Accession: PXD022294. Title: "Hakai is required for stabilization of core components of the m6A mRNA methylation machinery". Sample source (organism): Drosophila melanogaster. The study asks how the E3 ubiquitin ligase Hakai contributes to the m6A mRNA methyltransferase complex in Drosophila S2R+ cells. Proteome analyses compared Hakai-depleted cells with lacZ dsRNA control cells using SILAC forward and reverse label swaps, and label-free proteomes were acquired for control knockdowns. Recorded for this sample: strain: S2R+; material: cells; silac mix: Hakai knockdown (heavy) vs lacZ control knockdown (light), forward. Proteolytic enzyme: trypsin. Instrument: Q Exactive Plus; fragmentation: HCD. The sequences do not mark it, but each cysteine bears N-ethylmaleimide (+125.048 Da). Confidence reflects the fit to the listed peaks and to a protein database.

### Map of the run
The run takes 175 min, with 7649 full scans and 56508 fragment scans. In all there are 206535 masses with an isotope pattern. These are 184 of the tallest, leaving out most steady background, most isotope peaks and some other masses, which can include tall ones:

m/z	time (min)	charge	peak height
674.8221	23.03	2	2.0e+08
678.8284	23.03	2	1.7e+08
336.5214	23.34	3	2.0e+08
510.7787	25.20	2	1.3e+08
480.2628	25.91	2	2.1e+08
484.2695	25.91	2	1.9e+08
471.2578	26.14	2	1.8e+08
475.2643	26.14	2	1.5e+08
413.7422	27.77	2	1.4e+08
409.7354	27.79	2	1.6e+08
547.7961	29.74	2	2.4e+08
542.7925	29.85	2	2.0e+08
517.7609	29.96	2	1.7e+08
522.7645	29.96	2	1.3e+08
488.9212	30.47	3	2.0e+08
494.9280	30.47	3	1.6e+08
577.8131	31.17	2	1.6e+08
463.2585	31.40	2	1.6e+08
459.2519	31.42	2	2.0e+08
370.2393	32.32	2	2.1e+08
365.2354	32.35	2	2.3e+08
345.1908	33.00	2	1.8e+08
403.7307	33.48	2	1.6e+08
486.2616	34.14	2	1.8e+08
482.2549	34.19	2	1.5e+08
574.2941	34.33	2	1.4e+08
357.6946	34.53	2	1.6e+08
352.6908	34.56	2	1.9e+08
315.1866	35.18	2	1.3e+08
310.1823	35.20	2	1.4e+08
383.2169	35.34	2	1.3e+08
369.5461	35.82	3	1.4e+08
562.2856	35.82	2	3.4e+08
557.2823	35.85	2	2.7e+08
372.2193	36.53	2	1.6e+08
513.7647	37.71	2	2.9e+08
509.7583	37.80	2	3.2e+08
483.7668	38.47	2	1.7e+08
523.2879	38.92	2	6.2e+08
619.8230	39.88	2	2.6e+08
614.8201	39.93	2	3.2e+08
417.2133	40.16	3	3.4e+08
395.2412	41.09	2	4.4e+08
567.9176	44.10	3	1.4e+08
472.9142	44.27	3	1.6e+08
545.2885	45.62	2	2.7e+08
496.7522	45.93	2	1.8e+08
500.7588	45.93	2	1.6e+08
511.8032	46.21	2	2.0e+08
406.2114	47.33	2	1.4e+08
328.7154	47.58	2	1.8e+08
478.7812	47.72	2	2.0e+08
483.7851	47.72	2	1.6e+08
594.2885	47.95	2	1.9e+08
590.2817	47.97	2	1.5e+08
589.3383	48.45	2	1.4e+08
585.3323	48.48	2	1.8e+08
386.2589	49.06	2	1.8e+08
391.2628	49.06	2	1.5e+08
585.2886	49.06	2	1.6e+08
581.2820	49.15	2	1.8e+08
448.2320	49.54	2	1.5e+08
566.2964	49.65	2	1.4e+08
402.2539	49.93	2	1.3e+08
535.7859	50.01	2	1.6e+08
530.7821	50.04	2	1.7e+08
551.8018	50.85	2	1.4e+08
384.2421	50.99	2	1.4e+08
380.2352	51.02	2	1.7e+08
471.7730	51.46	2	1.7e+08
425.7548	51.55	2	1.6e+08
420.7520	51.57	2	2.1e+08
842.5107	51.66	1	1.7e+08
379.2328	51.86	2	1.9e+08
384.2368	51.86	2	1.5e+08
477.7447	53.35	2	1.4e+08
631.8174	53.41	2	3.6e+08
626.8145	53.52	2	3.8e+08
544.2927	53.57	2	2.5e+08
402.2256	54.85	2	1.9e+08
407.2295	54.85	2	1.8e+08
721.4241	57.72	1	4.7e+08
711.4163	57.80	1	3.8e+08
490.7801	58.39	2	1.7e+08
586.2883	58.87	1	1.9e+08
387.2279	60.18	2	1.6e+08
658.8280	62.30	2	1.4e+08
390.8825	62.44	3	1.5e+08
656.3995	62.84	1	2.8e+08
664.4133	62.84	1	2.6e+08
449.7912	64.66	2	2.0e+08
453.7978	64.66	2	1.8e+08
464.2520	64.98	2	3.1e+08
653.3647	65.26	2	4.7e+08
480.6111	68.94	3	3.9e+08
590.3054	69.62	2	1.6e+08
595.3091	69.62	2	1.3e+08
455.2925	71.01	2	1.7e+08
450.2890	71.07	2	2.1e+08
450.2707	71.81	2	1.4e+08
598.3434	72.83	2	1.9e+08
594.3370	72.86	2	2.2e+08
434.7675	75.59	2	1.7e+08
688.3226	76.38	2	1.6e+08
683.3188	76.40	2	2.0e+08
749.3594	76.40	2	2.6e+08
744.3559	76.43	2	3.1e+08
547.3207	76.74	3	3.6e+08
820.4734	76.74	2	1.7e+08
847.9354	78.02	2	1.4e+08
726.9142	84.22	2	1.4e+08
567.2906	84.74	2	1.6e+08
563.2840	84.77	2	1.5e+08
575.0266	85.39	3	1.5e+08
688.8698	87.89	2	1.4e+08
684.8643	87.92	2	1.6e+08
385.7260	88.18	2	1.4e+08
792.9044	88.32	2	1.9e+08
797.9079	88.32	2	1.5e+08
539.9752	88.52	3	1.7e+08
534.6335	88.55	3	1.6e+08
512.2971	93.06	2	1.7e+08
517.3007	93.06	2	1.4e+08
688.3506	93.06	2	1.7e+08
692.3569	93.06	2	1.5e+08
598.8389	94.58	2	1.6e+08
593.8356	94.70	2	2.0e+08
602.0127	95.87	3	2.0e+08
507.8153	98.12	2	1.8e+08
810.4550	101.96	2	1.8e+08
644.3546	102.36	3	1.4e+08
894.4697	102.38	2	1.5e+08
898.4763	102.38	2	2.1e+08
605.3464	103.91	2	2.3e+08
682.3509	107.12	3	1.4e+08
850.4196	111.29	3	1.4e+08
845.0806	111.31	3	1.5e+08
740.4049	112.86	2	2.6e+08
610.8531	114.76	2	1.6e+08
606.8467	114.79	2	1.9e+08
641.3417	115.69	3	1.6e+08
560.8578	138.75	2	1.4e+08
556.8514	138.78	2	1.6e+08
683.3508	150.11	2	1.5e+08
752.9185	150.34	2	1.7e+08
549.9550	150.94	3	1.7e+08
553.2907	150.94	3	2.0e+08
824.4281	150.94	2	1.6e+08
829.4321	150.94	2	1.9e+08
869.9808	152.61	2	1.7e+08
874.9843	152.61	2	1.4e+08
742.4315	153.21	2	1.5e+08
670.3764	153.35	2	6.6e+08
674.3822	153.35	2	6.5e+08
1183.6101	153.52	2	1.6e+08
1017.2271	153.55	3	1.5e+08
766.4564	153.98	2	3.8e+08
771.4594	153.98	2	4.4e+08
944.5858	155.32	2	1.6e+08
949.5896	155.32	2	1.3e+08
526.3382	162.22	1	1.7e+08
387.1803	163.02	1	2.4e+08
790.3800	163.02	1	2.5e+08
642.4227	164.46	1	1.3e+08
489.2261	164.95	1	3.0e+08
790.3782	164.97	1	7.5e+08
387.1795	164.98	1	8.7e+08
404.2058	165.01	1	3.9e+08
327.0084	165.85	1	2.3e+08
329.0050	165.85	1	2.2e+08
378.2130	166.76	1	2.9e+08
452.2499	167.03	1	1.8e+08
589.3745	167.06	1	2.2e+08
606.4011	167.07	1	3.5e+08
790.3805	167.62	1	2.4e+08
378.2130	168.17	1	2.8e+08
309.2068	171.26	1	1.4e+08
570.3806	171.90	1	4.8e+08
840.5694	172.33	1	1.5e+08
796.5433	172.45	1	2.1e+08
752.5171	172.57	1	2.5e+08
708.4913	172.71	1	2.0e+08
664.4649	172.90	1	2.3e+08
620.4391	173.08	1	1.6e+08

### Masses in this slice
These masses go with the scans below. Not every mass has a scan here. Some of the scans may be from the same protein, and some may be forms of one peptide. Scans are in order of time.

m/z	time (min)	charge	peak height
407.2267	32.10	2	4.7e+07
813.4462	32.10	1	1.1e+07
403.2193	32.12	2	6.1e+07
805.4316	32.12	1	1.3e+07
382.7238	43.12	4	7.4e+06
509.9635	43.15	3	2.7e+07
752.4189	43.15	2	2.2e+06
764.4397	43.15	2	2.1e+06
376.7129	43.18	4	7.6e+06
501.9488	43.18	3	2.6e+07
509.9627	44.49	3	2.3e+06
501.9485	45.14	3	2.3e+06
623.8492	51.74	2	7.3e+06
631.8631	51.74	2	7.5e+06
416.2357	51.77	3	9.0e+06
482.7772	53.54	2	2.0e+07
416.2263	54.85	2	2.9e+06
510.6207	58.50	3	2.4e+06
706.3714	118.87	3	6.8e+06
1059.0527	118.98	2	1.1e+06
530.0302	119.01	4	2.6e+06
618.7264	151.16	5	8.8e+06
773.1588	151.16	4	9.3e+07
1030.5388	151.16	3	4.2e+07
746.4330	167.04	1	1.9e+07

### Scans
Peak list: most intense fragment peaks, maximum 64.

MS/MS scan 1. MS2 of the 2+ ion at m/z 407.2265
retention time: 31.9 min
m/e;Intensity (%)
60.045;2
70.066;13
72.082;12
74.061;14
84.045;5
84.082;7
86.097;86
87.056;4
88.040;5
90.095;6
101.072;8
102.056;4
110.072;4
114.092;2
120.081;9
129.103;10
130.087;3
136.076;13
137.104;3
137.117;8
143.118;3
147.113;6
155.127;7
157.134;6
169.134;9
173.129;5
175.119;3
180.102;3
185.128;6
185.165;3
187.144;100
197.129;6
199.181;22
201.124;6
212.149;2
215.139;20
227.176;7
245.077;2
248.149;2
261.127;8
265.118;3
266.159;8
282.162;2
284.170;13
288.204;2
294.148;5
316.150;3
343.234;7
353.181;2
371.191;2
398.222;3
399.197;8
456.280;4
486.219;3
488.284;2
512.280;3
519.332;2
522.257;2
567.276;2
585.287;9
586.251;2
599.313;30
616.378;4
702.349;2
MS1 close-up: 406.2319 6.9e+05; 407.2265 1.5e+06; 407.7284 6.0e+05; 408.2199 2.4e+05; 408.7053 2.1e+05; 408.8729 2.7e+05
Peak identities: a2 = 187.144 | imm(L/I) = 86.097 | y5 = 599.313 | b2 = 215.139 | a1 = 74.061 | y2 = 284.170 | y1-H2O = 137.117 | y2-H2O = 266.159 | y3 = 399.197 | y1 = 155.127 | b2-H2O = 197.129 | internal-LS = 201.124 | imm(E-H2O) = 84.045 | internal-LS-CO = 173.129 | imm(D) = 88.040 | imm(E) = 102.056 | internal-SID = 316.150 | precursor-H2O^2+ = 398.222 | y4 = 512.280 | internal-DE = 245.077 | imm(S) = 60.045
Assignment: TLSIDEK[Label:13C(6)15N(2)], 99%
Source protein: Fimbrin (Fim, O61604)

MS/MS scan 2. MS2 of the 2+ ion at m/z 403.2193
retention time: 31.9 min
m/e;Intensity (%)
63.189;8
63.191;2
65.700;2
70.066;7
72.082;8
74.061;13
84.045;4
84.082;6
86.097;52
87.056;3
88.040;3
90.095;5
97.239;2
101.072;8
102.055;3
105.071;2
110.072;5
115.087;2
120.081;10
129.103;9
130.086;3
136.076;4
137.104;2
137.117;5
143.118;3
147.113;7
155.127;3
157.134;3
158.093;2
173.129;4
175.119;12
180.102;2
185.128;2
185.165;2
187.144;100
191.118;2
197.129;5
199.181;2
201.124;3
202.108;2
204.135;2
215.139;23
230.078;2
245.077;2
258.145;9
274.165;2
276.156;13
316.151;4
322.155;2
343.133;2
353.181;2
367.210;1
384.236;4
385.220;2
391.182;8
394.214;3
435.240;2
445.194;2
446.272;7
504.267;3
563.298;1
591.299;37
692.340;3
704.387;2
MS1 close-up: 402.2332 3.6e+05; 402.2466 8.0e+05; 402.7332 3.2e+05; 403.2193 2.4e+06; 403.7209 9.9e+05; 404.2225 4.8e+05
Compared with scan 1, this peptide measures about 8.01 Da lighter. The peaks in common include scan 1's b2. Shifted by that mass: scan 1's y1 to 147.113, y2 to 276.156, y3 to 391.182, y4 to 504.267, y5 to 591.299.
Peak identities: a2 = 187.144 | imm(L/I) = 86.097 | y5 = 591.299 | b2 = 215.139 | y2 = 276.156 | a1 = 74.061 | y1-H2O = 129.103 | y2-H2O = 258.145 | y3 = 391.182 | y1 = 147.113 | imm(K-NH3) = 84.082 | b2-H2O = 197.129 | internal-SID = 316.151 | imm(E-H2O) = 84.045 | internal-LS-CO = 173.129 | y4 = 504.267 | precursor-H2O^2+ = 394.214 | y1-NH3 = 130.086 | internal-LS = 201.124 | imm(E) = 102.055 | imm(D) = 88.040 | internal-SIDE = 445.194 | internal-DE = 245.077 | y6 = 704.387
Assignment: TLSIDEK, 99%
Source protein: Fimbrin (Fim, O61604)

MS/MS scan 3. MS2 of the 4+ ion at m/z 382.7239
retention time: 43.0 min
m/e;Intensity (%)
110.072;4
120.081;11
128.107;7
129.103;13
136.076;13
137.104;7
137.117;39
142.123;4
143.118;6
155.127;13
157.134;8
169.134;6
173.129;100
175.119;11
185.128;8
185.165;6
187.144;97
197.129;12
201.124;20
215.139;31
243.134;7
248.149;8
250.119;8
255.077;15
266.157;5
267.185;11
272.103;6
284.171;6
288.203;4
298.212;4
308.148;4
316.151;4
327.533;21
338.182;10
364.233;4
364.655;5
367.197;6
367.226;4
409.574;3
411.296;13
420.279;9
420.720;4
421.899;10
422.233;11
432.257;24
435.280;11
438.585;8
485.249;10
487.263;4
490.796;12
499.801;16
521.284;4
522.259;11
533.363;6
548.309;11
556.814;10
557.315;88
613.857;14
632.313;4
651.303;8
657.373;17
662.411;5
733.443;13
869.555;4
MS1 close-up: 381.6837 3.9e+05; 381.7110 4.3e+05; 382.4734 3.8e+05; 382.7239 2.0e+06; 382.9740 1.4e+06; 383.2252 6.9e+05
Against scan 1, the neutral mass is about 714.43 Da heavier. The peaks in common include scan 1's b2, y1 and y2.
Peak identities: internal-LS-CO = 173.129 | a2 = 187.144 | y9^2+ = 557.315 | y1-H2O = 137.117 | b2 = 215.139 | internal-LS = 201.124 | y11^2+ = 657.373 | y8^2+ = 499.801 | y10^2+ = 613.857 | y6 = 733.443 | y1 = 155.127 | y8-H2O^2+ = 490.796 | b2-H2O = 197.129 | y7^2+ = 435.280 | y9-H2O^2+ = 548.309 | y4^2+ = 267.185 | y3 = 420.279 | y11^3+ = 438.585 | internal-EI = 243.134 | y4 = 533.363 | y2 = 284.171 | y2-H2O = 266.157 | y5 = 662.411 | y7 = 869.555 | internal-SID = 316.151 | y6^2+ = 367.226 | y10^3+ = 409.574
Assignment: TLSIDEK[Label:13C(6)15N(2)]AEIK[Label:13C(6)15N(2)]EK[Label:13C(6)15N(2)], 99%
Source protein: Fimbrin (Fim, O61604)

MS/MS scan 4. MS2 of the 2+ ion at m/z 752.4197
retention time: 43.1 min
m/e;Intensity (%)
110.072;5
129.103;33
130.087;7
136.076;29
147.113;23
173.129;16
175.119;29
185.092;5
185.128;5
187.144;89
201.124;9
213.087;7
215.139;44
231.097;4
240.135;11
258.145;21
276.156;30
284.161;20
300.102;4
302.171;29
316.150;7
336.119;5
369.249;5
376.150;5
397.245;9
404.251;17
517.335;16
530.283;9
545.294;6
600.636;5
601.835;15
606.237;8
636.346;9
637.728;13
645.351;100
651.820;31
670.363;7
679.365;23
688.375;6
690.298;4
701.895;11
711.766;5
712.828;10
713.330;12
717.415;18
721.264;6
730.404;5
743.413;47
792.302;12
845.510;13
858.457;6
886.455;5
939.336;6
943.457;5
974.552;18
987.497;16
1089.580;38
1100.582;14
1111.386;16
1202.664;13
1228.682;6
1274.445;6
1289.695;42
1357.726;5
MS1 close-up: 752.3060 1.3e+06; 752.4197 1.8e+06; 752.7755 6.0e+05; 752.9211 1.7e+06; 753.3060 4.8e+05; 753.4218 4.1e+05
Compared with scan 3, this peptide measures about 24.04 Da lighter. Recurring here: scan 3's b2. Shifted by that mass, divided by the ion's charge: that scan's y7 to 845.510, y9^2+ to 545.294, y10^2+ to 601.835, y11^2+ to 645.351.
Peak identities: y11^2+ = 645.351 | a2 = 187.144 | precursor-H2O^2+ = 743.413 | b2 = 215.139 | y11 = 1289.695 | y9 = 1089.580 | y1-H2O = 129.103 | y2 = 276.156 | b3 = 302.171 | y1 = 147.113 | b12^2+ = 679.365 | y2-H2O = 258.145 | b3-H2O = 284.161 | y8 = 974.552 | y6 = 717.415 | y3 = 404.251 | y4 = 517.335 | internal-LS-CO = 173.129 | b9 = 987.497 | y10^2+ = 601.835 | b10 = 1100.582 | y7 = 845.510 | y10 = 1202.664 | y12^2+ = 701.895 | b4-H2O = 397.245 | internal-LS = 201.124 | b5 = 530.283 | y11-H2O^2+ = 636.346 | internal-SID = 316.150 | y1-NH3 = 130.087 | b12-H2O^2+ = 670.363 | b11 = 1228.682 | y9^2+ = 545.294 | b8 = 858.457 | b12 = 1357.726
Assignment: TLSIDEKAEIKEK, 99%
Source protein: Fimbrin (Fim, O61604)

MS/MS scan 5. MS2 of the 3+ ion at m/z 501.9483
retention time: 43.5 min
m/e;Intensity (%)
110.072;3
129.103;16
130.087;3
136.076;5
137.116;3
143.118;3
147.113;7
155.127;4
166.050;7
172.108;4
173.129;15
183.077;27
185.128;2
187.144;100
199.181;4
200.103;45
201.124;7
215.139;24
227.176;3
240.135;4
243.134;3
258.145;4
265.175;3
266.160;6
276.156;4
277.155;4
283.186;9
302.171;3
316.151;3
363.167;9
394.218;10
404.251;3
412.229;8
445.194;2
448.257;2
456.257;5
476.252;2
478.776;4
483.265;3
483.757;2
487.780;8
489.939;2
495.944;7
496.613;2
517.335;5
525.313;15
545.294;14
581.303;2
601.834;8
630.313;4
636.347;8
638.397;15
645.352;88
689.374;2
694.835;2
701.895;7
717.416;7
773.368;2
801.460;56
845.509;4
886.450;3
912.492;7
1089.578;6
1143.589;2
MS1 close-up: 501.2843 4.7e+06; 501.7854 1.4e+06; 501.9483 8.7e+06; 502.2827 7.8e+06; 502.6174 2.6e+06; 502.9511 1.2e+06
The same neutral mass as scan 4, at another charge and at about the same time. Recurring here: scan 4's y4, y6, y7, y9, y9^2+, y10^2+, y11^2+ and y12^2+.
Peak identities: a2 = 187.144 | y11^2+ = 645.352 | b2 = 215.139 | y1-H2O = 129.103 | internal-LS-CO = 173.129 | y9^2+ = 545.294 | b7^2+ = 394.218 | y8^2+ = 487.780 | y11-H2O^2+ = 636.347 | y10^2+ = 601.834 | y12^2+ = 701.895 | precursor-H2O^3+ = 495.944 | y6 = 717.416 | y1 = 147.113 | internal-LS = 201.124 | y9 = 1089.578 | y4 = 517.335 | y2 = 276.156 | y7 = 845.509 | y8-H2O^2+ = 478.776 | y2-H2O = 258.145 | y1-NH3 = 130.087 | internal-SID = 316.151 | y3 = 404.251 | b3 = 302.171 | internal-EI = 243.134 | internal-SIDE = 445.194
Assignment: TLSIDEKAEIKEK, 99%
Source protein: Fimbrin (Fim, O61604)

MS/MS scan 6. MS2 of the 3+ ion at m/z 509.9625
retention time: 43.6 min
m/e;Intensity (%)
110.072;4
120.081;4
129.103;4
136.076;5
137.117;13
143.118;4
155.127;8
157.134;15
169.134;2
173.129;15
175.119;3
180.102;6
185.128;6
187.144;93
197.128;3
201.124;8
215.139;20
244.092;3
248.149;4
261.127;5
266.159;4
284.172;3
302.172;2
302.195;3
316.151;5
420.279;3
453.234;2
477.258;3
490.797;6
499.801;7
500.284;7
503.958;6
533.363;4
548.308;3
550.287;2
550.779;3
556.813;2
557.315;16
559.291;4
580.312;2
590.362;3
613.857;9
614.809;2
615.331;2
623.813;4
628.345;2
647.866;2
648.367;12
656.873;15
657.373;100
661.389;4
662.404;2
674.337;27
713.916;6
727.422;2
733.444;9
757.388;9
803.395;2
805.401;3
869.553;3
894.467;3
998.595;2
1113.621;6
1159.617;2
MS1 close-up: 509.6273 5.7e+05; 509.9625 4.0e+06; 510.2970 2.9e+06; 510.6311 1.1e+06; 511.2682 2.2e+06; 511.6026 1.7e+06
Same neutral mass as scan 3, in a different charge state. Shared peaks include that scan's y4, y5, y6, y7, y8^2+, y9^2+, y10^2+ and y11^2+.
Peak identities: y11^2+ = 657.373 | a2 = 187.144 | b2 = 215.139 | y9^2+ = 557.315 | internal-LS-CO = 173.129 | y1-H2O = 137.117 | y11-H2O^2+ = 648.367 | y10^2+ = 613.857 | y6 = 733.444 | y1 = 155.127 | internal-LS = 201.124 | y8^2+ = 499.801 | y9 = 1113.621 | y8-H2O^2+ = 490.797 | y12^2+ = 713.916 | precursor-H2O^3+ = 503.958 | internal-SID = 316.151 | y2-H2O = 266.159 | y4 = 533.363 | y2 = 284.172 | y7 = 869.553 | b2-H2O = 197.128 | y3 = 420.279 | y9-H2O^2+ = 548.308 | y5 = 662.404 | b3 = 302.172 | y8 = 998.595
Assignment: TLSIDEK[Label:13C(6)15N(2)]AEIK[Label:13C(6)15N(2)]EK[Label:13C(6)15N(2)], 99%
Source protein: Fimbrin (Fim, O61604)

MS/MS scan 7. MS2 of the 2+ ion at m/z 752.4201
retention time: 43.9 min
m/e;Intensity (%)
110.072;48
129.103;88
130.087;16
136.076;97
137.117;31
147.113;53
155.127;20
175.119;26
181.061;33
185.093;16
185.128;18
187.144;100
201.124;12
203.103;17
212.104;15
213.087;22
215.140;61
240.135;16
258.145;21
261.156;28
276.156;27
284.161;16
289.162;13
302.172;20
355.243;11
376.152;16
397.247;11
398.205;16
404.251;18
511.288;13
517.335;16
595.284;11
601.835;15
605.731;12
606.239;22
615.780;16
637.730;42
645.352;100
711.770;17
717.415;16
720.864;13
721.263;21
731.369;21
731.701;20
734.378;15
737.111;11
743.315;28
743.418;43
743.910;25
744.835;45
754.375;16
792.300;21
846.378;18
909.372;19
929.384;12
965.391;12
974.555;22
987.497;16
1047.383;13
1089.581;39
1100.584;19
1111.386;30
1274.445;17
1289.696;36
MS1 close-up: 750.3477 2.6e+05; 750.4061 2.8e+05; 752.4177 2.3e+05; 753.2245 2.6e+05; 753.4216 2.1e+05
The same precursor as scan 4. The peaks in common include scan 4's y3, y4, y6, y8, y9, y10^2+, y11 and y11^2+.
Peak identities: a2 = 187.144 | y11^2+ = 645.352 | y1-H2O = 129.103 | b2 = 215.140 | y1 = 147.113 | precursor-H2O^2+ = 743.418 | y9 = 1089.581 | y11 = 1289.696 | y2 = 276.156 | precursor-NH3^2+ = 743.910 | y8 = 974.555 | y2-H2O = 258.145 | b3 = 302.172 | b10 = 1100.584 | y3 = 404.251 | b9 = 987.497 | y1-NH3 = 130.087 | b3-H2O = 284.161 | y6 = 717.415 | y4 = 517.335 | y10^2+ = 601.835 | internal-LS = 201.124 | b4-H2O = 397.247
Assignment: TLSIDEKAEIKEK, 99%
Source protein: Fimbrin (Fim, O61604)

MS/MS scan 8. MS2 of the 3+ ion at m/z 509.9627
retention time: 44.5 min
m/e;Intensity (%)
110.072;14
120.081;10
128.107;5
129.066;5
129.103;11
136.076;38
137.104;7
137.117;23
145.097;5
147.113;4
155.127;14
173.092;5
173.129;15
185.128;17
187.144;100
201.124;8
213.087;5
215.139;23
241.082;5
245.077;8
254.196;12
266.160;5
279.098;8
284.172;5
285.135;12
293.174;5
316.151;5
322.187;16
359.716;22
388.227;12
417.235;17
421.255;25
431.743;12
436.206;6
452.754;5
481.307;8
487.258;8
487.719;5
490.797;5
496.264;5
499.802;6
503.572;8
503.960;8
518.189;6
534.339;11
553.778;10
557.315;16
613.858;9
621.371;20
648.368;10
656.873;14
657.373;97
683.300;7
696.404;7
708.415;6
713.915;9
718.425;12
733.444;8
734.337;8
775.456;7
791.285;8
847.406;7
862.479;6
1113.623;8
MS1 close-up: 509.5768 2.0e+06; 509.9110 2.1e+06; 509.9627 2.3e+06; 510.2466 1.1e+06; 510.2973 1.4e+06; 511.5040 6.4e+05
The same neutral mass as scan 3, in a different charge state. Shared peaks include that scan's b2, y1, y2, y6, y8^2+, y9^2+, y10^2+ and y11^2+.
Peak identities: a2 = 187.144 | y11^2+ = 657.373 | b2 = 215.139 | y1-H2O = 137.117 | y9^2+ = 557.315 | y1 = 155.127 | y11-H2O^2+ = 648.368 | y10^2+ = 613.858 | y12^2+ = 713.915 | precursor-H2O^3+ = 503.960 | y6 = 733.444 | y9 = 1113.623 | y8^2+ = 499.802 | y8-H2O^2+ = 490.797 | y2 = 284.172 | y2-H2O = 266.160 | internal-SID = 316.151
Assignment: TLSIDEK[Label:13C(6)15N(2)]AEIK[Label:13C(6)15N(2)]EK[Label:13C(6)15N(2)], 99%
Source protein: Fimbrin (Fim, O61604)

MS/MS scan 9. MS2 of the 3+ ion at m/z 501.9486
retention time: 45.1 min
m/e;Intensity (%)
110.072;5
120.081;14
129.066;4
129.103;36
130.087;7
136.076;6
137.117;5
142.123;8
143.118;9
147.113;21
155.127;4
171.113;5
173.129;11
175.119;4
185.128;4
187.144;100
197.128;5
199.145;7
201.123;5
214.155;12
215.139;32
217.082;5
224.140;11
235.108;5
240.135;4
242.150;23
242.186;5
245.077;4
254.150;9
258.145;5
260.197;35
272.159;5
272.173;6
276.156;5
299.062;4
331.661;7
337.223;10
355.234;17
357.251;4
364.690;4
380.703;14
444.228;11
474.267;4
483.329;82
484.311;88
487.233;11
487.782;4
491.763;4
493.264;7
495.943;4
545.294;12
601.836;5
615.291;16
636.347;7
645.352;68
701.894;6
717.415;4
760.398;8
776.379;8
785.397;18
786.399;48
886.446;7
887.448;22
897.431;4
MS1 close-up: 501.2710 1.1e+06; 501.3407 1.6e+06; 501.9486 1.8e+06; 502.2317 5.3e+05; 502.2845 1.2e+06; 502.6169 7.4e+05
The same neutral mass as scan 4, at another charge, but 2 min later. Shared peaks include scan 4's b2, y1, y2, y6, y9^2+, y10^2+, y11^2+ and y12^2+.
Peak identities: a2 = 187.144 | y11^2+ = 645.352 | y1-H2O = 129.103 | b2 = 215.139 | y1 = 147.113 | y9^2+ = 545.294 | y11-H2O^2+ = 636.347 | y1-NH3 = 130.087 | y12^2+ = 701.894 | y2 = 276.156 | b2-H2O = 197.128 | y10^2+ = 601.836 | y2-H2O = 258.145 | y6 = 717.415 | precursor-H2O^3+ = 495.943 | y8^2+ = 487.782
Assignment: TLSIDEKAEIKEK, 99%
Source protein: Fimbrin (Fim, O61604)

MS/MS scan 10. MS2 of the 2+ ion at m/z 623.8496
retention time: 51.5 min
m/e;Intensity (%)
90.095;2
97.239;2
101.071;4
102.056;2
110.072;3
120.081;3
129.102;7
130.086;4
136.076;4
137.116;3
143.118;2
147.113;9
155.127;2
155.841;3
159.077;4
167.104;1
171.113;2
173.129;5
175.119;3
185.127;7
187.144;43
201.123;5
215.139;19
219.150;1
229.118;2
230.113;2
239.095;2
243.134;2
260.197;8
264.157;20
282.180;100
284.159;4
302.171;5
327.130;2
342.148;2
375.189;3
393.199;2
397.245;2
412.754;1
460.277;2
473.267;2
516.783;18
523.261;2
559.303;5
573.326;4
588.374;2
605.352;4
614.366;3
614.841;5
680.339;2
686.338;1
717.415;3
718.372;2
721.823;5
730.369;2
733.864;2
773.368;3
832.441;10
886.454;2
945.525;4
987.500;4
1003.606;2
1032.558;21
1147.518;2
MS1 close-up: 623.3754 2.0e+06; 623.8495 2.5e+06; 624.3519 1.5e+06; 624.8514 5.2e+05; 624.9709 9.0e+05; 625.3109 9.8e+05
Compared with scan 5, this peptide measures about 257.14 Da lighter. Recurring here: that scan's b2, b3 and y1. Moved by the same mass, divided by the ion's charge: scan 5's y4 to 260.197 (y2 here), y6 to 460.277 (y4 here), y7 to 588.374 (y5 here), y9 to 832.441 (y7 here), y10^2+ to 473.267 (y8^2+ here).
Peak identities: a2 = 187.144 | y9 = 1032.558 | b2 = 215.139 | y9^2+ = 516.783 | y7 = 832.441 | y1 = 147.113 | y2 = 260.197 | y1-H2O = 129.102 | internal-LS-CO = 173.129 | b3 = 302.171 | internal-LS = 201.123 | precursor-H2O^2+ = 614.841 | y8 = 945.525 | y1-NH3 = 130.086 | b9 = 987.500 | y10^2+ = 573.326 | b3-H2O = 284.159 | y6 = 717.415 | internal-ID = 229.118 | y8^2+ = 473.267 | imm(E) = 102.056 | y4 = 460.277 | internal-EI = 243.134 | y5 = 588.374 | b4-H2O = 397.245
Assignment: TLSIDEKAEIK, 99%
Source protein: Fimbrin (Fim, O61604)

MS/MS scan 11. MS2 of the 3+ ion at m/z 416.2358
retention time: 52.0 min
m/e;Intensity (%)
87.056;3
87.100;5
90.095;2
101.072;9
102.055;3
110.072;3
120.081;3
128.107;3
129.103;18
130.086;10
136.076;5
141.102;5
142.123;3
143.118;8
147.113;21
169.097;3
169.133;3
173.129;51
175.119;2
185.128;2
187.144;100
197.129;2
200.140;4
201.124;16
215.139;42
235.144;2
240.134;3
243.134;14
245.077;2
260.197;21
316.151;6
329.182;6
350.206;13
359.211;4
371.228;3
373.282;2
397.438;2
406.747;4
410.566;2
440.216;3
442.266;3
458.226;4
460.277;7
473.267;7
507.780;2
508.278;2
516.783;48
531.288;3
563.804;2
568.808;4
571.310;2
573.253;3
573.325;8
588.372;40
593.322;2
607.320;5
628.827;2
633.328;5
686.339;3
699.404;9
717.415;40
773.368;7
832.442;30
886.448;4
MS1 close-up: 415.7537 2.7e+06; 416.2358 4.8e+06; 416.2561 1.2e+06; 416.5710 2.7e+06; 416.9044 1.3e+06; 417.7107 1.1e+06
The same neutral mass as scan 10, in a different charge state. Recurring here: that scan's y2, y4, y5, y6, y7, y8^2+, y9^2+ and y10^2+.
Peak identities: a2 = 187.144 | internal-LS-CO = 173.129 | y9^2+ = 516.783 | b2 = 215.139 | y6 = 717.415 | y5 = 588.372 | y7 = 832.442 | y2 = 260.197 | y1 = 147.113 | y1-H2O = 129.103 | internal-LS = 201.124 | internal-EI = 243.134 | y6-H2O^2+ = 350.206 | y1-NH3 = 130.086 | y6-H2O = 699.404 | y10^2+ = 573.325 | y8^2+ = 473.267 | y4 = 460.277 | internal-SID = 316.151 | internal-EKA = 329.182 | y6^2+ = 359.211 | internal-KA = 200.140 | internal-EKAE = 458.226 | y4-H2O = 442.266 | imm(E) = 102.055 | y3-H2O = 371.228 | b2-H2O = 197.129 | y9-H2O^2+ isotope = 508.278 | y9-H2O^2+ = 507.780 | internal-DE = 245.077
Assignment: TLSIDEKAEIK, 99%
Source protein: Fimbrin (Fim, O61604)

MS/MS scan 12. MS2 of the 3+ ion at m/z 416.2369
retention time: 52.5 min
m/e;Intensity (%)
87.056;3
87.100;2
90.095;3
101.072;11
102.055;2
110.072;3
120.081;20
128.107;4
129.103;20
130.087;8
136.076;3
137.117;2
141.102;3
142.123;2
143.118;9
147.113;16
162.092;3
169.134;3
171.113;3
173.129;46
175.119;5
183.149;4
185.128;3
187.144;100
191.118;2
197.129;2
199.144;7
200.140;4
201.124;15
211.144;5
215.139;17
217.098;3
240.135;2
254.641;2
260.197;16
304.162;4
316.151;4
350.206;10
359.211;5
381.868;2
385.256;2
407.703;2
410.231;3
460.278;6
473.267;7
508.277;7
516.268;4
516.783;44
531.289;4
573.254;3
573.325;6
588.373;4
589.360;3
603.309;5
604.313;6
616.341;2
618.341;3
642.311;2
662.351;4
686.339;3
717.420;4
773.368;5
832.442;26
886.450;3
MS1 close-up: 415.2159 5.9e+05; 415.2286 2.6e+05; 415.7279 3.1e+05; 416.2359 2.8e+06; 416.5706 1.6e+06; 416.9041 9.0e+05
The same precursor as scan 11 and at about the same time. The peaks in common include that scan's y4, y5, y6, y6^2+, y7, y8^2+, y9^2+ and y10^2+.
Peak identities: a2 = 187.144 | internal-LS-CO = 173.129 | y9^2+ = 516.783 | y7 = 832.442 | y1-H2O = 129.103 | b2 = 215.139 | y2 = 260.197 | y1 = 147.113 | internal-LS = 201.124 | y6-H2O^2+ = 350.206 | y1-NH3 = 130.087 | y8^2+ = 473.267 | y10^2+ = 573.325 | y4 = 460.278 | y6^2+ = 359.211 | internal-SID = 316.151 | y6 = 717.420 | y5 = 588.373 | internal-KA = 200.140 | precursor-H2O^3+ = 410.231 | imm(E) = 102.055 | b2-H2O = 197.129
Assignment: TLSIDEKAEIK, 99%
Source protein: Fimbrin (Fim, O61604)

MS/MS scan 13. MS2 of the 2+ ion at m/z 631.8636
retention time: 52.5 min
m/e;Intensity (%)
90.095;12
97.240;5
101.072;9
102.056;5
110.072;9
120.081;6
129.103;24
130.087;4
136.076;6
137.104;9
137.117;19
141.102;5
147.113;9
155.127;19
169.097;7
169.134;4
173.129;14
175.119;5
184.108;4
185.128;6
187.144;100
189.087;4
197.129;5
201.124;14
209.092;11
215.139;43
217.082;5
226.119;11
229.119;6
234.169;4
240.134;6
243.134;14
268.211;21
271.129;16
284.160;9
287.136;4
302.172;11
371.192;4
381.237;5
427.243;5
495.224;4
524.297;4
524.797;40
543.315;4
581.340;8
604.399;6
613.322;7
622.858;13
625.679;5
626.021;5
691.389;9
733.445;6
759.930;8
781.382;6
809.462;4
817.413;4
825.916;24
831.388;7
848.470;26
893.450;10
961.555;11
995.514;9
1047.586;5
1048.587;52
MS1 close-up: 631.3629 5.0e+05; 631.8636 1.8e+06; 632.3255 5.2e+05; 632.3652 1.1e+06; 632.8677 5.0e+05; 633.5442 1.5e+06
Against scan 12, this peptide measures about 16.02 Da heavier. The peaks in common include scan 12's b2. Moved by the same mass, divided by the ion's charge: scan 12's y5 to 604.399, y6 to 733.445, y7 to 848.470, y9^2+ to 524.797, y10^2+ to 581.340.
Peak identities: a2 = 187.144 | y9 = 1048.587 | b2 = 215.139 | y9^2+ = 524.797 | y7 = 848.470 | y2 = 268.211 | y1-H2O = 137.117 | y1 = 155.127 | internal-LS-CO = 173.129 | internal-EI = 243.134 | internal-LS = 201.124 | precursor-H2O^2+ = 622.858 | y8 = 961.555 | b3 = 302.172 | b9 = 995.514 | b3-H2O = 284.160 | y10^2+ = 581.340 | internal-ID = 229.119 | y6 = 733.445 | y5 = 604.399 | b2-H2O = 197.129 | imm(E) = 102.056
Assignment: TLSIDEK[Label:13C(6)15N(2)]AEIK[Label:13C(6)15N(2)], 99%
Source protein: Fimbrin (Fim, O61604)

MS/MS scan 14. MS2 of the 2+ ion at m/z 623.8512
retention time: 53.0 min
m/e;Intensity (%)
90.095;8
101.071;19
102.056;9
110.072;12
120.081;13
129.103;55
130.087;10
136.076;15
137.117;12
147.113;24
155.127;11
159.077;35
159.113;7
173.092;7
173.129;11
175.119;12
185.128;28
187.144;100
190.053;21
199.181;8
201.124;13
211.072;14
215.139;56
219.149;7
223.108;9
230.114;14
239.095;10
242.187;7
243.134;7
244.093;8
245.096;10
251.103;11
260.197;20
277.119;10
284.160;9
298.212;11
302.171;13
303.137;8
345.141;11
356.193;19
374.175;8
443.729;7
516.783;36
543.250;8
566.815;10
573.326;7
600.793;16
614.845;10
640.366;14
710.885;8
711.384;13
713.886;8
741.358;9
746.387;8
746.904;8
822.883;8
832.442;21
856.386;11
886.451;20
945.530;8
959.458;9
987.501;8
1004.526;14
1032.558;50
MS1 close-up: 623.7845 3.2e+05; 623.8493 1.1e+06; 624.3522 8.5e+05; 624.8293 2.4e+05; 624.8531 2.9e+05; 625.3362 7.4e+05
The same neutral mass as scan 12, in a different charge state and at about the same time. Shared peaks include that scan's b2, y1, y2, y7, y9^2+ and y10^2+.
Peak identities: a2 = 187.144 | b2 = 215.139 | y1-H2O = 129.103 | y9 = 1032.558 | y9^2+ = 516.783 | y1 = 147.113 | y7 = 832.442 | y2 = 260.197 | b3 = 302.171 | precursor-H2O^2+ = 614.845 | y1-NH3 = 130.087 | b3-H2O = 284.160 | imm(E) = 102.056 | y8 = 945.530 | b9 = 987.501 | y2-H2O = 242.187 | y10^2+ = 573.326
Assignment: TLSIDEKAEIK, 99%
Source protein: Fimbrin (Fim, O61604)

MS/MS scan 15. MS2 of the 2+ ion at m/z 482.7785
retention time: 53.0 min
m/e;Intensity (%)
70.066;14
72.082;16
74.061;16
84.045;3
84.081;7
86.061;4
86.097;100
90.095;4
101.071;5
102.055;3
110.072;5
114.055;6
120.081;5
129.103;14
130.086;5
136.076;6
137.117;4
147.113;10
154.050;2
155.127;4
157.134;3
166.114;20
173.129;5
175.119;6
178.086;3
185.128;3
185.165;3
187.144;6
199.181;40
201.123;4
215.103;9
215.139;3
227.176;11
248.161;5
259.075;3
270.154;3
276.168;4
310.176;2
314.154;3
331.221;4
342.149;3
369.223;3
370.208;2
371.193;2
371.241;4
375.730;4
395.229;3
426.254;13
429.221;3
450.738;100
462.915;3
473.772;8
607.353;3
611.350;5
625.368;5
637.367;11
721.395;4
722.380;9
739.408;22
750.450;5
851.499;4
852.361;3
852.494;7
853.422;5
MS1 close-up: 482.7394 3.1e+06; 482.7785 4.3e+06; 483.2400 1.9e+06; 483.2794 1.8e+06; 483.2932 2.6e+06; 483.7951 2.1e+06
Peak identities: imm(L/I) = 86.097 | imm(T) = 74.061 | y1-H2O = 129.103 | y7^2+ = 426.254 | y5 = 637.367 | y1 = 147.113 | b2 = 215.103 | precursor-H2O^2+ = 473.772 | imm(K-NH3) = 84.081 | b1 = 114.055 | imm(F) = 120.081 | y1-NH3 = 130.086 | y6 = 750.450 | y2 = 248.161 | y6^2+ = 375.730 | a1 = 86.061 | y7 = 851.499 | y3 = 395.229 | b3-H2O = 310.176
Assignment: [Acetyl]-ATLNKFTK, 99%
Source protein: Fimbrin (Fim, O61604)

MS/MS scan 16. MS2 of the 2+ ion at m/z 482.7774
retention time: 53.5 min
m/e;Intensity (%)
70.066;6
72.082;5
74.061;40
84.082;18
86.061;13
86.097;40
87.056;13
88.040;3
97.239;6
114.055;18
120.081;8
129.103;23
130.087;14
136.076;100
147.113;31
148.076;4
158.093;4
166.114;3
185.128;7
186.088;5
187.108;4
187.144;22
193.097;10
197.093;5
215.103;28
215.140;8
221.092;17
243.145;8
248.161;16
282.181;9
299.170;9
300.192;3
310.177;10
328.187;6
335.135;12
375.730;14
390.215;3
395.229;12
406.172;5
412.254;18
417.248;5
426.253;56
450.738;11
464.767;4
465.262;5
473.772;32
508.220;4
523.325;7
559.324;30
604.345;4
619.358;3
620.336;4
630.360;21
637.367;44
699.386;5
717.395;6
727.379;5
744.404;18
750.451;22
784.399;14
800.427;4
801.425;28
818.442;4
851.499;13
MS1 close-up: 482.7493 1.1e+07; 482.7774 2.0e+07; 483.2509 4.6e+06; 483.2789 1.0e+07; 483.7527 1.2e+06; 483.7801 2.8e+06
Same precursor as scan 15. Shared peaks include that scan's y1, y2, y3, y5, y6, y6^2+, y7 and y7^2+.
Peak identities: y7^2+ = 426.253 | y5 = 637.367 | imm(L/I) = 86.097 | imm(T) = 74.061 | precursor-H2O^2+ = 473.772 | y1 = 147.113 | b2 = 215.103 | y1-H2O = 129.103 | y6 = 750.451 | internal-TL-CO = 187.144 | b1 = 114.055 | imm(K-NH3) = 84.082 | y2 = 248.161 | y6^2+ = 375.730 | y1-NH3 = 130.087 | imm(N) = 87.056 | a1 = 86.061 | y7 = 851.499 | y3 = 395.229 | b3-H2O = 310.177 | internal-TL = 215.140 | internal-NK = 243.145 | imm(F) = 120.081 | y4 = 523.325 | b3 = 328.187 | b6 = 717.395 | y7-H2O^2+ = 417.248 | b2-H2O = 197.093 | b6-H2O = 699.386 | b7 = 818.442 | y5-NH3 = 620.336 | b7-H2O = 800.427 | a2 = 187.108 | y5-H2O = 619.358 | a3 = 300.192 | internal-NKF = 390.215
Assignment: [Acetyl]-ATLNKFTK, 99%
Source protein: Fimbrin (Fim, O61604)

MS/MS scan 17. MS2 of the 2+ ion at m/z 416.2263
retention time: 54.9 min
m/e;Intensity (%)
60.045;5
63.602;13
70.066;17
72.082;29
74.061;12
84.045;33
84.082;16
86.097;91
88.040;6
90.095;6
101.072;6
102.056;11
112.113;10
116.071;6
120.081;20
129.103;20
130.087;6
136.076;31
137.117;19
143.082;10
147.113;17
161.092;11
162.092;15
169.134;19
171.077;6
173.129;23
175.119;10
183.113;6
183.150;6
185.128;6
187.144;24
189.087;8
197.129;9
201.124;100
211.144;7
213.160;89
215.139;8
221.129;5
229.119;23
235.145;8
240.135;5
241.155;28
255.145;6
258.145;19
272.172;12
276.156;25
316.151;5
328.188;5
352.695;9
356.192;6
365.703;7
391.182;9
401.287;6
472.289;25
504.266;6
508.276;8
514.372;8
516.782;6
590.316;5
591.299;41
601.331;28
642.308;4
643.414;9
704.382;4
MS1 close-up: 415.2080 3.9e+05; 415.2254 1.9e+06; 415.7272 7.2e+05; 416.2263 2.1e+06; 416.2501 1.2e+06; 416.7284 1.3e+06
Relative to scan 2, the neutral mass is about 26.01 Da heavier. Shared peaks include scan 2's y1, y2, y3, y4, y5 and y6. Shifted by that mass: that scan's b2 to 241.155.
Peak identities: imm(L/I) = 86.097 | a2 = 213.160 | y5 = 591.299 | imm(E-H2O) = 84.045 | b2 = 241.155 | y2 = 276.156 | y1-H2O = 129.103 | y2-H2O = 258.145 | y1 = 147.113 | imm(K-NH3) = 84.082 | imm(T) = 74.061 | imm(E) = 102.056 | y6^2+ = 352.695 | y3 = 391.182 | y1-NH3 = 130.087 | imm(D) = 88.040 | y4 = 504.266 | b3 = 328.188 | internal-SID = 316.151 | imm(S) = 60.045 | y6 = 704.382
Assignment: [Delta:H(2)C(2)]-TLSIDEK, 80%
Source protein: Fimbrin (Fim, O61604), if the peptide is right

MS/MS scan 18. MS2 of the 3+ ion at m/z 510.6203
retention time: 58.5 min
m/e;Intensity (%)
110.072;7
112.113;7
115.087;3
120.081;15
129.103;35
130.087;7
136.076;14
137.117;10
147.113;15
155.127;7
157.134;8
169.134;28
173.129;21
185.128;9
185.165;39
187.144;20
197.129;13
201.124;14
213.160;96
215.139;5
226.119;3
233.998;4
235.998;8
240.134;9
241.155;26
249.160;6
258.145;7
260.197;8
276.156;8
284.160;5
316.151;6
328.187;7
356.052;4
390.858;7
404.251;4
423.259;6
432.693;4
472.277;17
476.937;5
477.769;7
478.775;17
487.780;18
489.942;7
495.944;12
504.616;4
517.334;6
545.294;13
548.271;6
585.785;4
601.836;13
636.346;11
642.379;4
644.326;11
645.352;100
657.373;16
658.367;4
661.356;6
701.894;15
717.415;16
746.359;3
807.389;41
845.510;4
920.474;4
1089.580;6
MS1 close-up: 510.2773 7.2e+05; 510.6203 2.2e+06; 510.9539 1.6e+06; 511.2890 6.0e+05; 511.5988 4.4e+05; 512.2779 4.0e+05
Against scan 7, the neutral mass is about 26.01 Da heavier. Shared peaks include scan 7's y1, y2, y3, y4, y6, y9, y10^2+ and y11^2+. Shifted by that mass: that scan's b2 to 241.155, b3 to 328.187.
Peak identities: y11^2+ = 645.352 | a2 = 213.160 | y1-H2O = 129.103 | b2 = 241.155 | internal-LS-CO = 173.129 | y8^2+ = 487.780 | y8-H2O^2+ = 478.775 | y6 = 717.415 | y12^2+ = 701.894 | y1 = 147.113 | internal-LS = 201.124 | y9^2+ = 545.294 | y10^2+ = 601.836 | y11-H2O^2+ = 636.346 | y2 = 276.156 | y1-NH3 = 130.087 | y2-H2O = 258.145 | b3 = 328.187 | internal-SID = 316.151 | y9 = 1089.580 | y7^2+ = 423.259 | y4 = 517.334 | y3 = 404.251 | y7 = 845.510 | precursor-H2O^3+ = 504.616
Assignment: [Delta:H(2)C(2)]-TLSIDEKAEIKEK, 75%
Source protein: Fimbrin (Fim, O61604), if the peptide is right

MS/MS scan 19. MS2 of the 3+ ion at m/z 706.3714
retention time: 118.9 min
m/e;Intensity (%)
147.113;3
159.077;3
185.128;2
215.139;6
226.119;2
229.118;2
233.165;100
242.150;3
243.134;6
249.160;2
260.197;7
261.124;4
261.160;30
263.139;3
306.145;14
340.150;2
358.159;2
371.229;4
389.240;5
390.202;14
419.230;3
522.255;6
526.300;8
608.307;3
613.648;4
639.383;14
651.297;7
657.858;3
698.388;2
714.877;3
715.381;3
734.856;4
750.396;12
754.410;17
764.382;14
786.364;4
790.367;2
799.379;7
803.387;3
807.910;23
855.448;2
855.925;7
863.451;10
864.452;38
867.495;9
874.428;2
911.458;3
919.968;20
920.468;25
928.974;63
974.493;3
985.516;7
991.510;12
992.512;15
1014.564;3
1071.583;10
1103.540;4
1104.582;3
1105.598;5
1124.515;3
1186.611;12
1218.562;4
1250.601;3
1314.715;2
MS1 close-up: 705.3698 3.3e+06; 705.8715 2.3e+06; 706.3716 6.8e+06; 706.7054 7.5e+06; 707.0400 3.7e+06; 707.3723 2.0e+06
Peak identities: a2 = 233.165 | y16^2+ = 928.974 | y15^2+ = 864.452 | b2 = 261.160 | y16-NH3^2+ = 920.468 | y14^2+ = 807.910 | y16-H2O^2+ = 919.968 | y6 = 754.410 | b3 = 390.202 | y5 = 639.383 | y10 = 1186.611 | y13^2+ = 750.396 | y9 = 1071.583 | y7 = 867.495 | y4 = 526.300 | y2 = 260.197 | b15-H2O^2+ = 855.925 | y17^2+ = 985.516 | internal-IE = 243.134 | internal-IE-CO = 215.139 | y3 = 389.240 | b7-NH3 = 786.364 | y3-H2O = 371.229 | b10 = 1103.540 | y12^2+ isotope = 715.381 | y1 = 147.113 | y8 = 1014.564 | y12^2+ = 714.877 | b7 = 803.387 | b11 = 1250.601 | y11^2+ = 657.858 | internal-ELD-H2O = 340.150 | y11 = 1314.715 | y15-H2O^2+ = 855.448 | internal-ELD = 358.159 | internal-LD = 229.118
Assignment: FIELDANKDGFIDLHELK, 99%
Source protein: Fimbrin (Fim, O61604)

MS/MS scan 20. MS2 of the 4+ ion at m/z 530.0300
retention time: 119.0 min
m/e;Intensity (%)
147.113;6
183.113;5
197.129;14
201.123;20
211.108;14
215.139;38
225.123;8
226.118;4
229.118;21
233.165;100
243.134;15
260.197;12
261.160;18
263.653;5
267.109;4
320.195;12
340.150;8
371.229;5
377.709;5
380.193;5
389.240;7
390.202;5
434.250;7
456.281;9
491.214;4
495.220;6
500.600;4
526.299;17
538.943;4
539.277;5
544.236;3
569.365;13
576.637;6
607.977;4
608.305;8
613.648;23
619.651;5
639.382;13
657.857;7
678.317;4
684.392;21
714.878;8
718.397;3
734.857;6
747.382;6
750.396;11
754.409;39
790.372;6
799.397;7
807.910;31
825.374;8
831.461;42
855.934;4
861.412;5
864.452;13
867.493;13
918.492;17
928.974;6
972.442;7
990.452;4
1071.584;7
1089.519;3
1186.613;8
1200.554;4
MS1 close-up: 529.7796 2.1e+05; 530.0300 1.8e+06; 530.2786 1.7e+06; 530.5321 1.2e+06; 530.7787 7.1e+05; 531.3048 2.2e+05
Same neutral mass as scan 19, in a different charge state and at about the same time. The peaks in common include that scan's y9, y10, y11^2+, y12^2+, y13^2+, y14^2+, y15^2+ and y16^2+.
Peak identities: a2 = 233.165 | y6 = 754.409 | internal-IE-CO = 215.139 | y14^2+ = 807.910 | internal-LD = 229.118 | internal-LD-CO = 201.123 | b2 = 261.160 | y4 = 526.299 | internal-IE = 243.134 | y5 = 639.382 | y7 = 867.493 | y15^2+ = 864.452 | y5^2+ = 320.195 | y2 = 260.197 | y13^2+ = 750.396 | y10 = 1186.613 | internal-IE-H2O = 225.123 | y12^2+ = 714.878 | y3 = 389.240 | y9 = 1071.584 | y11^2+ = 657.857 | y7^2+ = 434.250 | y14-NH3^2+ = 799.397 | y1 = 147.113 | y15^3+ = 576.637 | y16^2+ = 928.974 | internal-DLHE = 495.220 | y3-H2O = 371.229 | y6^2+ = 377.709 | y4^2+ = 263.653 | b3 = 390.202 | y14^3+ isotope = 539.277 | internal-LHE = 380.193 | y16^3+ = 619.651 | internal-HE = 267.109 | y14^3+ = 538.943 | y13^3+ = 500.600 | b15-H2O^2+ = 855.934
Assignment: FIELDANKDGFIDLHELK, 99%
Source protein: Fimbrin (Fim, O61604)

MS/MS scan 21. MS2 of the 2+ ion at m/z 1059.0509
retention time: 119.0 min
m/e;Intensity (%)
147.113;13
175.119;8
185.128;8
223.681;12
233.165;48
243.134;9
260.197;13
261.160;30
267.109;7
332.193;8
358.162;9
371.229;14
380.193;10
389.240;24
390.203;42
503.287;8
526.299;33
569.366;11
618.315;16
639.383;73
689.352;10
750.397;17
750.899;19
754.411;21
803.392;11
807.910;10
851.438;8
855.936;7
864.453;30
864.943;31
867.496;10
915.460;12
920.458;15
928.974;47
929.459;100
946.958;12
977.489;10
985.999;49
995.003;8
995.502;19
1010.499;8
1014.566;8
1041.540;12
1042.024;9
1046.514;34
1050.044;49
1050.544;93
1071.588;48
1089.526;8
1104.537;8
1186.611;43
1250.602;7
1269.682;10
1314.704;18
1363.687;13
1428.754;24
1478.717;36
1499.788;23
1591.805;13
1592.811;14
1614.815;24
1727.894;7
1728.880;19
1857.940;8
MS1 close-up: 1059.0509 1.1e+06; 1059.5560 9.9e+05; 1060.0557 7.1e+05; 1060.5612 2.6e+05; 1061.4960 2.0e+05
Same neutral mass as scan 20, in a different charge state and at about the same time. Shared peaks include that scan's y6, y7, y9, y10, y13^2+, y14^2+, y15^2+ and y16^2+.
Peak identities: b16^2+ = 929.459 | precursor-NH3^2+ = 1050.544 | y5 = 639.383 | b17^2+ = 985.999 | precursor-H2O^2+ = 1050.044 | a2 = 233.165 | y9 = 1071.588 | y16^2+ = 928.974 | y10 = 1186.611 | b3 = 390.203 | b13 = 1478.717 | b9 = 1046.514 | y4 = 526.299 | b2 = 261.160 | y15^2+ = 864.453 | y12 = 1428.754 | y14 = 1614.815 | y3 = 389.240 | y13 = 1499.788 | y6 = 754.411 | y13^2+ isotope = 750.899 | y11 = 1314.704 | y13^2+ = 750.397 | b5 = 618.315 | b16-H2O^2+ = 920.458 | y3-H2O = 371.229 | b14 isotope = 1592.811 | b12 = 1363.687 | y2 = 260.197 | y1 = 147.113 | b14 = 1591.805 | b7 = 803.392 | y7 = 867.496 | y14^2+ = 807.910 | b17-NH3^2+ = 977.489 | internal-LHE = 380.193 | b6 = 689.352 | internal-ELD = 358.162 | internal-IE = 243.134 | b4 = 503.287 | y8 = 1014.566 | b15-H2O^2+ = 855.936 | b11 = 1250.602 | y15 = 1727.894 | internal-HE = 267.109
Assignment: FIELDANKDGFIDLHELK, 99%
Source protein: Fimbrin (Fim, O61604)

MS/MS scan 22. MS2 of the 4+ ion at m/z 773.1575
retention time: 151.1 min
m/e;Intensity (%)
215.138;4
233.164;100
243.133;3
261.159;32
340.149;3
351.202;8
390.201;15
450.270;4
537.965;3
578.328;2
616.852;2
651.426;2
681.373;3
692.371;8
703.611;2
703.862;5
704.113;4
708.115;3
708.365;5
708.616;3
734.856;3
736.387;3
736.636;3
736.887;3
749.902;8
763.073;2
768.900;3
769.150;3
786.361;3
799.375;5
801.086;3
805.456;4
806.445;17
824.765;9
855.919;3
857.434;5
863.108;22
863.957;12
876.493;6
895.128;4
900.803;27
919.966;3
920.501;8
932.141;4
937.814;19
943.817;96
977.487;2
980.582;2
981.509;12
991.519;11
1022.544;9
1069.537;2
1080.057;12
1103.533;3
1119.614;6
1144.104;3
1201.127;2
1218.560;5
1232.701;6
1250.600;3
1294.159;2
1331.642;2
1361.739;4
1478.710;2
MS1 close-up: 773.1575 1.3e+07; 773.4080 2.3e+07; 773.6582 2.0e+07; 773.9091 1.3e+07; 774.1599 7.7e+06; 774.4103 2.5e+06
Compared with scan 19, the neutral mass is about 972.51 Da heavier. Shared peaks include that scan's b2, b3, b10 and b11. Shifted by that mass, divided by the ion's charge: that scan's y1 to 1119.614 (y10 here), y2 to 1232.701 (y11 here), y3 to 1361.739 (y12 here), y11^2+ to 1144.104 (y20^2+ here), y12^2+ to 1201.127 (y21^2+ here).
Peak identities: a2 = 233.164 | y25^3+ = 943.817 | b2 = 261.159 | y24^3+ = 900.803 | y23^3+ = 863.108 | y14^2+ = 806.445 | b3 = 390.201 | y19^2+ = 1080.057 | y26^3+ = 981.509 | y15^2+ = 863.957 | y9 = 991.519 | y18^2+ = 1022.544 | y22^3+ = 824.765 | y13^2+ = 749.902 | y3 = 351.202 | y6 = 692.371 | y16^2+ = 920.501 | y10 = 1119.614 | y8 = 876.493 | y11 = 1232.701 | y25^4+ isotope = 708.365 | y7 = 805.456 | internal-IE-CO = 215.138 | y4 = 450.270 | y12 = 1361.739 | y25^4+ 2nd isotope = 708.616 | b7-NH3 = 786.361 | y26^4+ 2nd isotope = 736.887 | b11 = 1250.600 | b15-H2O^2+ = 855.919 | y26^4+ isotope = 736.636 | y12^2+ = 681.373 | y20^2+ = 1144.104 | internal-IE = 243.133 | y26^4+ = 736.387 | y21^3+ = 801.086 | b10 = 1103.533 | y14^3+ = 537.965 | precursor-NH3^4+ isotope = 769.150 | y25^4+ = 708.115 | precursor-NH3^4+ = 768.900 | y21^2+ = 1201.127 | y20^3+ = 763.073 | y5 = 578.328 | y23^2+ = 1294.159 | b13 = 1478.710 | y11^2+ = 616.852 | b17-NH3^2+ = 977.487
Assignment: FIELDANKDGFIDLHELKDALNQVGFK, 99%
Source protein: Fimbrin (Fim, O61604)

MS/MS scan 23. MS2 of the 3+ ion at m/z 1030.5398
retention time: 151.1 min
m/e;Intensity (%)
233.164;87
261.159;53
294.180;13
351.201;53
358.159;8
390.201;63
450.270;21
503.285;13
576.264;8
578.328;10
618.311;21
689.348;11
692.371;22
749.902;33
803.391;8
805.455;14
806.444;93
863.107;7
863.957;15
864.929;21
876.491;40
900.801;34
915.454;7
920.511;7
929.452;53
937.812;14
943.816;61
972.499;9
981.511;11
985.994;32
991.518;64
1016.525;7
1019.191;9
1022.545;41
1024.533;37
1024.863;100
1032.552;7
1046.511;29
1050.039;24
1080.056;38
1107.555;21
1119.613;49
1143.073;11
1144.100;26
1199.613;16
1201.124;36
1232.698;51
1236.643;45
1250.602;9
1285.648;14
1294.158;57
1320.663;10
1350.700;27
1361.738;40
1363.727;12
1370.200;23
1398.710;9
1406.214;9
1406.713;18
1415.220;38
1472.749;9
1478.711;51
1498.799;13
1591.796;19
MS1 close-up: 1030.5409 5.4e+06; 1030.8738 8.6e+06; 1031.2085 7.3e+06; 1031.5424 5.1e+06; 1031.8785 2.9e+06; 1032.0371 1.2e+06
Same neutral mass as scan 22, in a different charge state and at about the same time. The peaks in common include scan 22's y18^2+, y19^2+, y20^2+, y21^2+, y23^2+, y24^3+, y25^3+ and y26^3+.
Peak identities: precursor-NH3^3+ = 1024.863 | y14^2+ = 806.444 | a2 = 233.164 | y9 = 991.518 | b3 = 390.201 | y25^3+ = 943.816 | y23^2+ = 1294.158 | y3 = 351.201 | b16^2+ = 929.452 | b2 = 261.159 | b13 = 1478.711 | y11 = 1232.698 | y10 = 1119.613 | y22^2+ = 1236.643 | y18^2+ = 1022.545 | y8 = 876.491 | y12 = 1361.738 | y25^2+ = 1415.220 | y19^2+ = 1080.056 | precursor-H2O^3+ = 1024.533 | y21^2+ = 1201.124 | y24^3+ = 900.801 | y13^2+ = 749.902 | b17^2+ = 985.994 | b9 = 1046.511 | y24^2+ = 1350.700 | y20^2+ = 1144.100 | b18^2+ = 1050.039 | b24^2+ = 1370.200 | y6 = 692.371 | b15^2+ = 864.929 | y4 = 450.270 | b5 = 618.311 | b19^2+ = 1107.555 | b14 = 1591.796 | y25-NH3^2+ = 1406.713 | b21^2+ = 1199.613 | y15^2+ = 863.957 | y7 = 805.455 | y23-NH3^2+ = 1285.648 | y13 = 1498.799 | b4 = 503.285 | y2 = 294.180 | b6 = 689.348 | y26^3+ = 981.511 | b20^2+ = 1143.073 | b23^2+ = 1320.663 | y5 = 578.328 | y25-H2O^2+ = 1406.214 | b25^2+ = 1398.710 | b11 = 1250.602 | b7 = 803.391 | internal-ELD = 358.159
Assignment: FIELDANKDGFIDLHELKDALNQVGFK, 99%
Source protein: Fimbrin (Fim, O61604)

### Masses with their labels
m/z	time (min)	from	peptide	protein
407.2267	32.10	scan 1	TLSIDEK[Label:13C(6)15N(2)]	Fim
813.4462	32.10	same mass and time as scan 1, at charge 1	TLSIDEK[Label:13C(6)15N(2)]	Fim
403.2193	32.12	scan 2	TLSIDEK	Fim
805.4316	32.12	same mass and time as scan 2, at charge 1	TLSIDEK	Fim
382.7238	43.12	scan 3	TLSIDEK[Label:13C(6)15N(2)]AEIK[Label:13C(6)15N(2)]EK[Label:13C(6)15N(2)]	Fim
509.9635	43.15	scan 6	TLSIDEK[Label:13C(6)15N(2)]AEIK[Label:13C(6)15N(2)]EK[Label:13C(6)15N(2)]	Fim
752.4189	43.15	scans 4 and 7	TLSIDEKAEIKEK	Fim
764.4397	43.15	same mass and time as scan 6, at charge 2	TLSIDEK[Label:13C(6)15N(2)]AEIK[Label:13C(6)15N(2)]EK[Label:13C(6)15N(2)]	Fim
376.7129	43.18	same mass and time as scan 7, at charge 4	TLSIDEKAEIKEK	Fim
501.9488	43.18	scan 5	TLSIDEKAEIKEK	Fim
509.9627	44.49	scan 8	TLSIDEK[Label:13C(6)15N(2)]AEIK[Label:13C(6)15N(2)]EK[Label:13C(6)15N(2)]	Fim
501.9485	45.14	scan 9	TLSIDEKAEIKEK	Fim
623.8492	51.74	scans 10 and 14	TLSIDEKAEIK	Fim
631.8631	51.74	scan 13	TLSIDEK[Label:13C(6)15N(2)]AEIK[Label:13C(6)15N(2)]	Fim
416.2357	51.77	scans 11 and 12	TLSIDEKAEIK	Fim
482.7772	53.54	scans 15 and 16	[Acetyl]-ATLNKFTK	Fim
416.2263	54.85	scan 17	[Delta:H(2)C(2)]-TLSIDEK (uncertain)	Fim, if the peptide is right
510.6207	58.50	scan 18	[Delta:H(2)C(2)]-TLSIDEKAEIKEK (uncertain)	Fim, if the peptide is right
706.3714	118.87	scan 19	FIELDANKDGFIDLHELK	Fim
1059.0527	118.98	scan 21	FIELDANKDGFIDLHELK	Fim
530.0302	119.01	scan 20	FIELDANKDGFIDLHELK	Fim
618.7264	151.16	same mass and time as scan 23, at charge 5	FIELDANKDGFIDLHELKDALNQVGFK	Fim
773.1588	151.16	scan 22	FIELDANKDGFIDLHELKDALNQVGFK	Fim
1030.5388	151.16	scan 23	FIELDANKDGFIDLHELKDALNQVGFK	Fim
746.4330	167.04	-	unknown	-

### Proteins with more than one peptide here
- Scans 1, 2, 3, 4, 5, 6, 7, 8, 9, 10, 11, 12, 13, 14, 15, 16, 19, 20, 21, 22 and 23: 6 peptides of Fimbrin (Fim, O61604). These scans cover residues 2-49 of its 640 residues. Scans 17 and 18 may belong here too.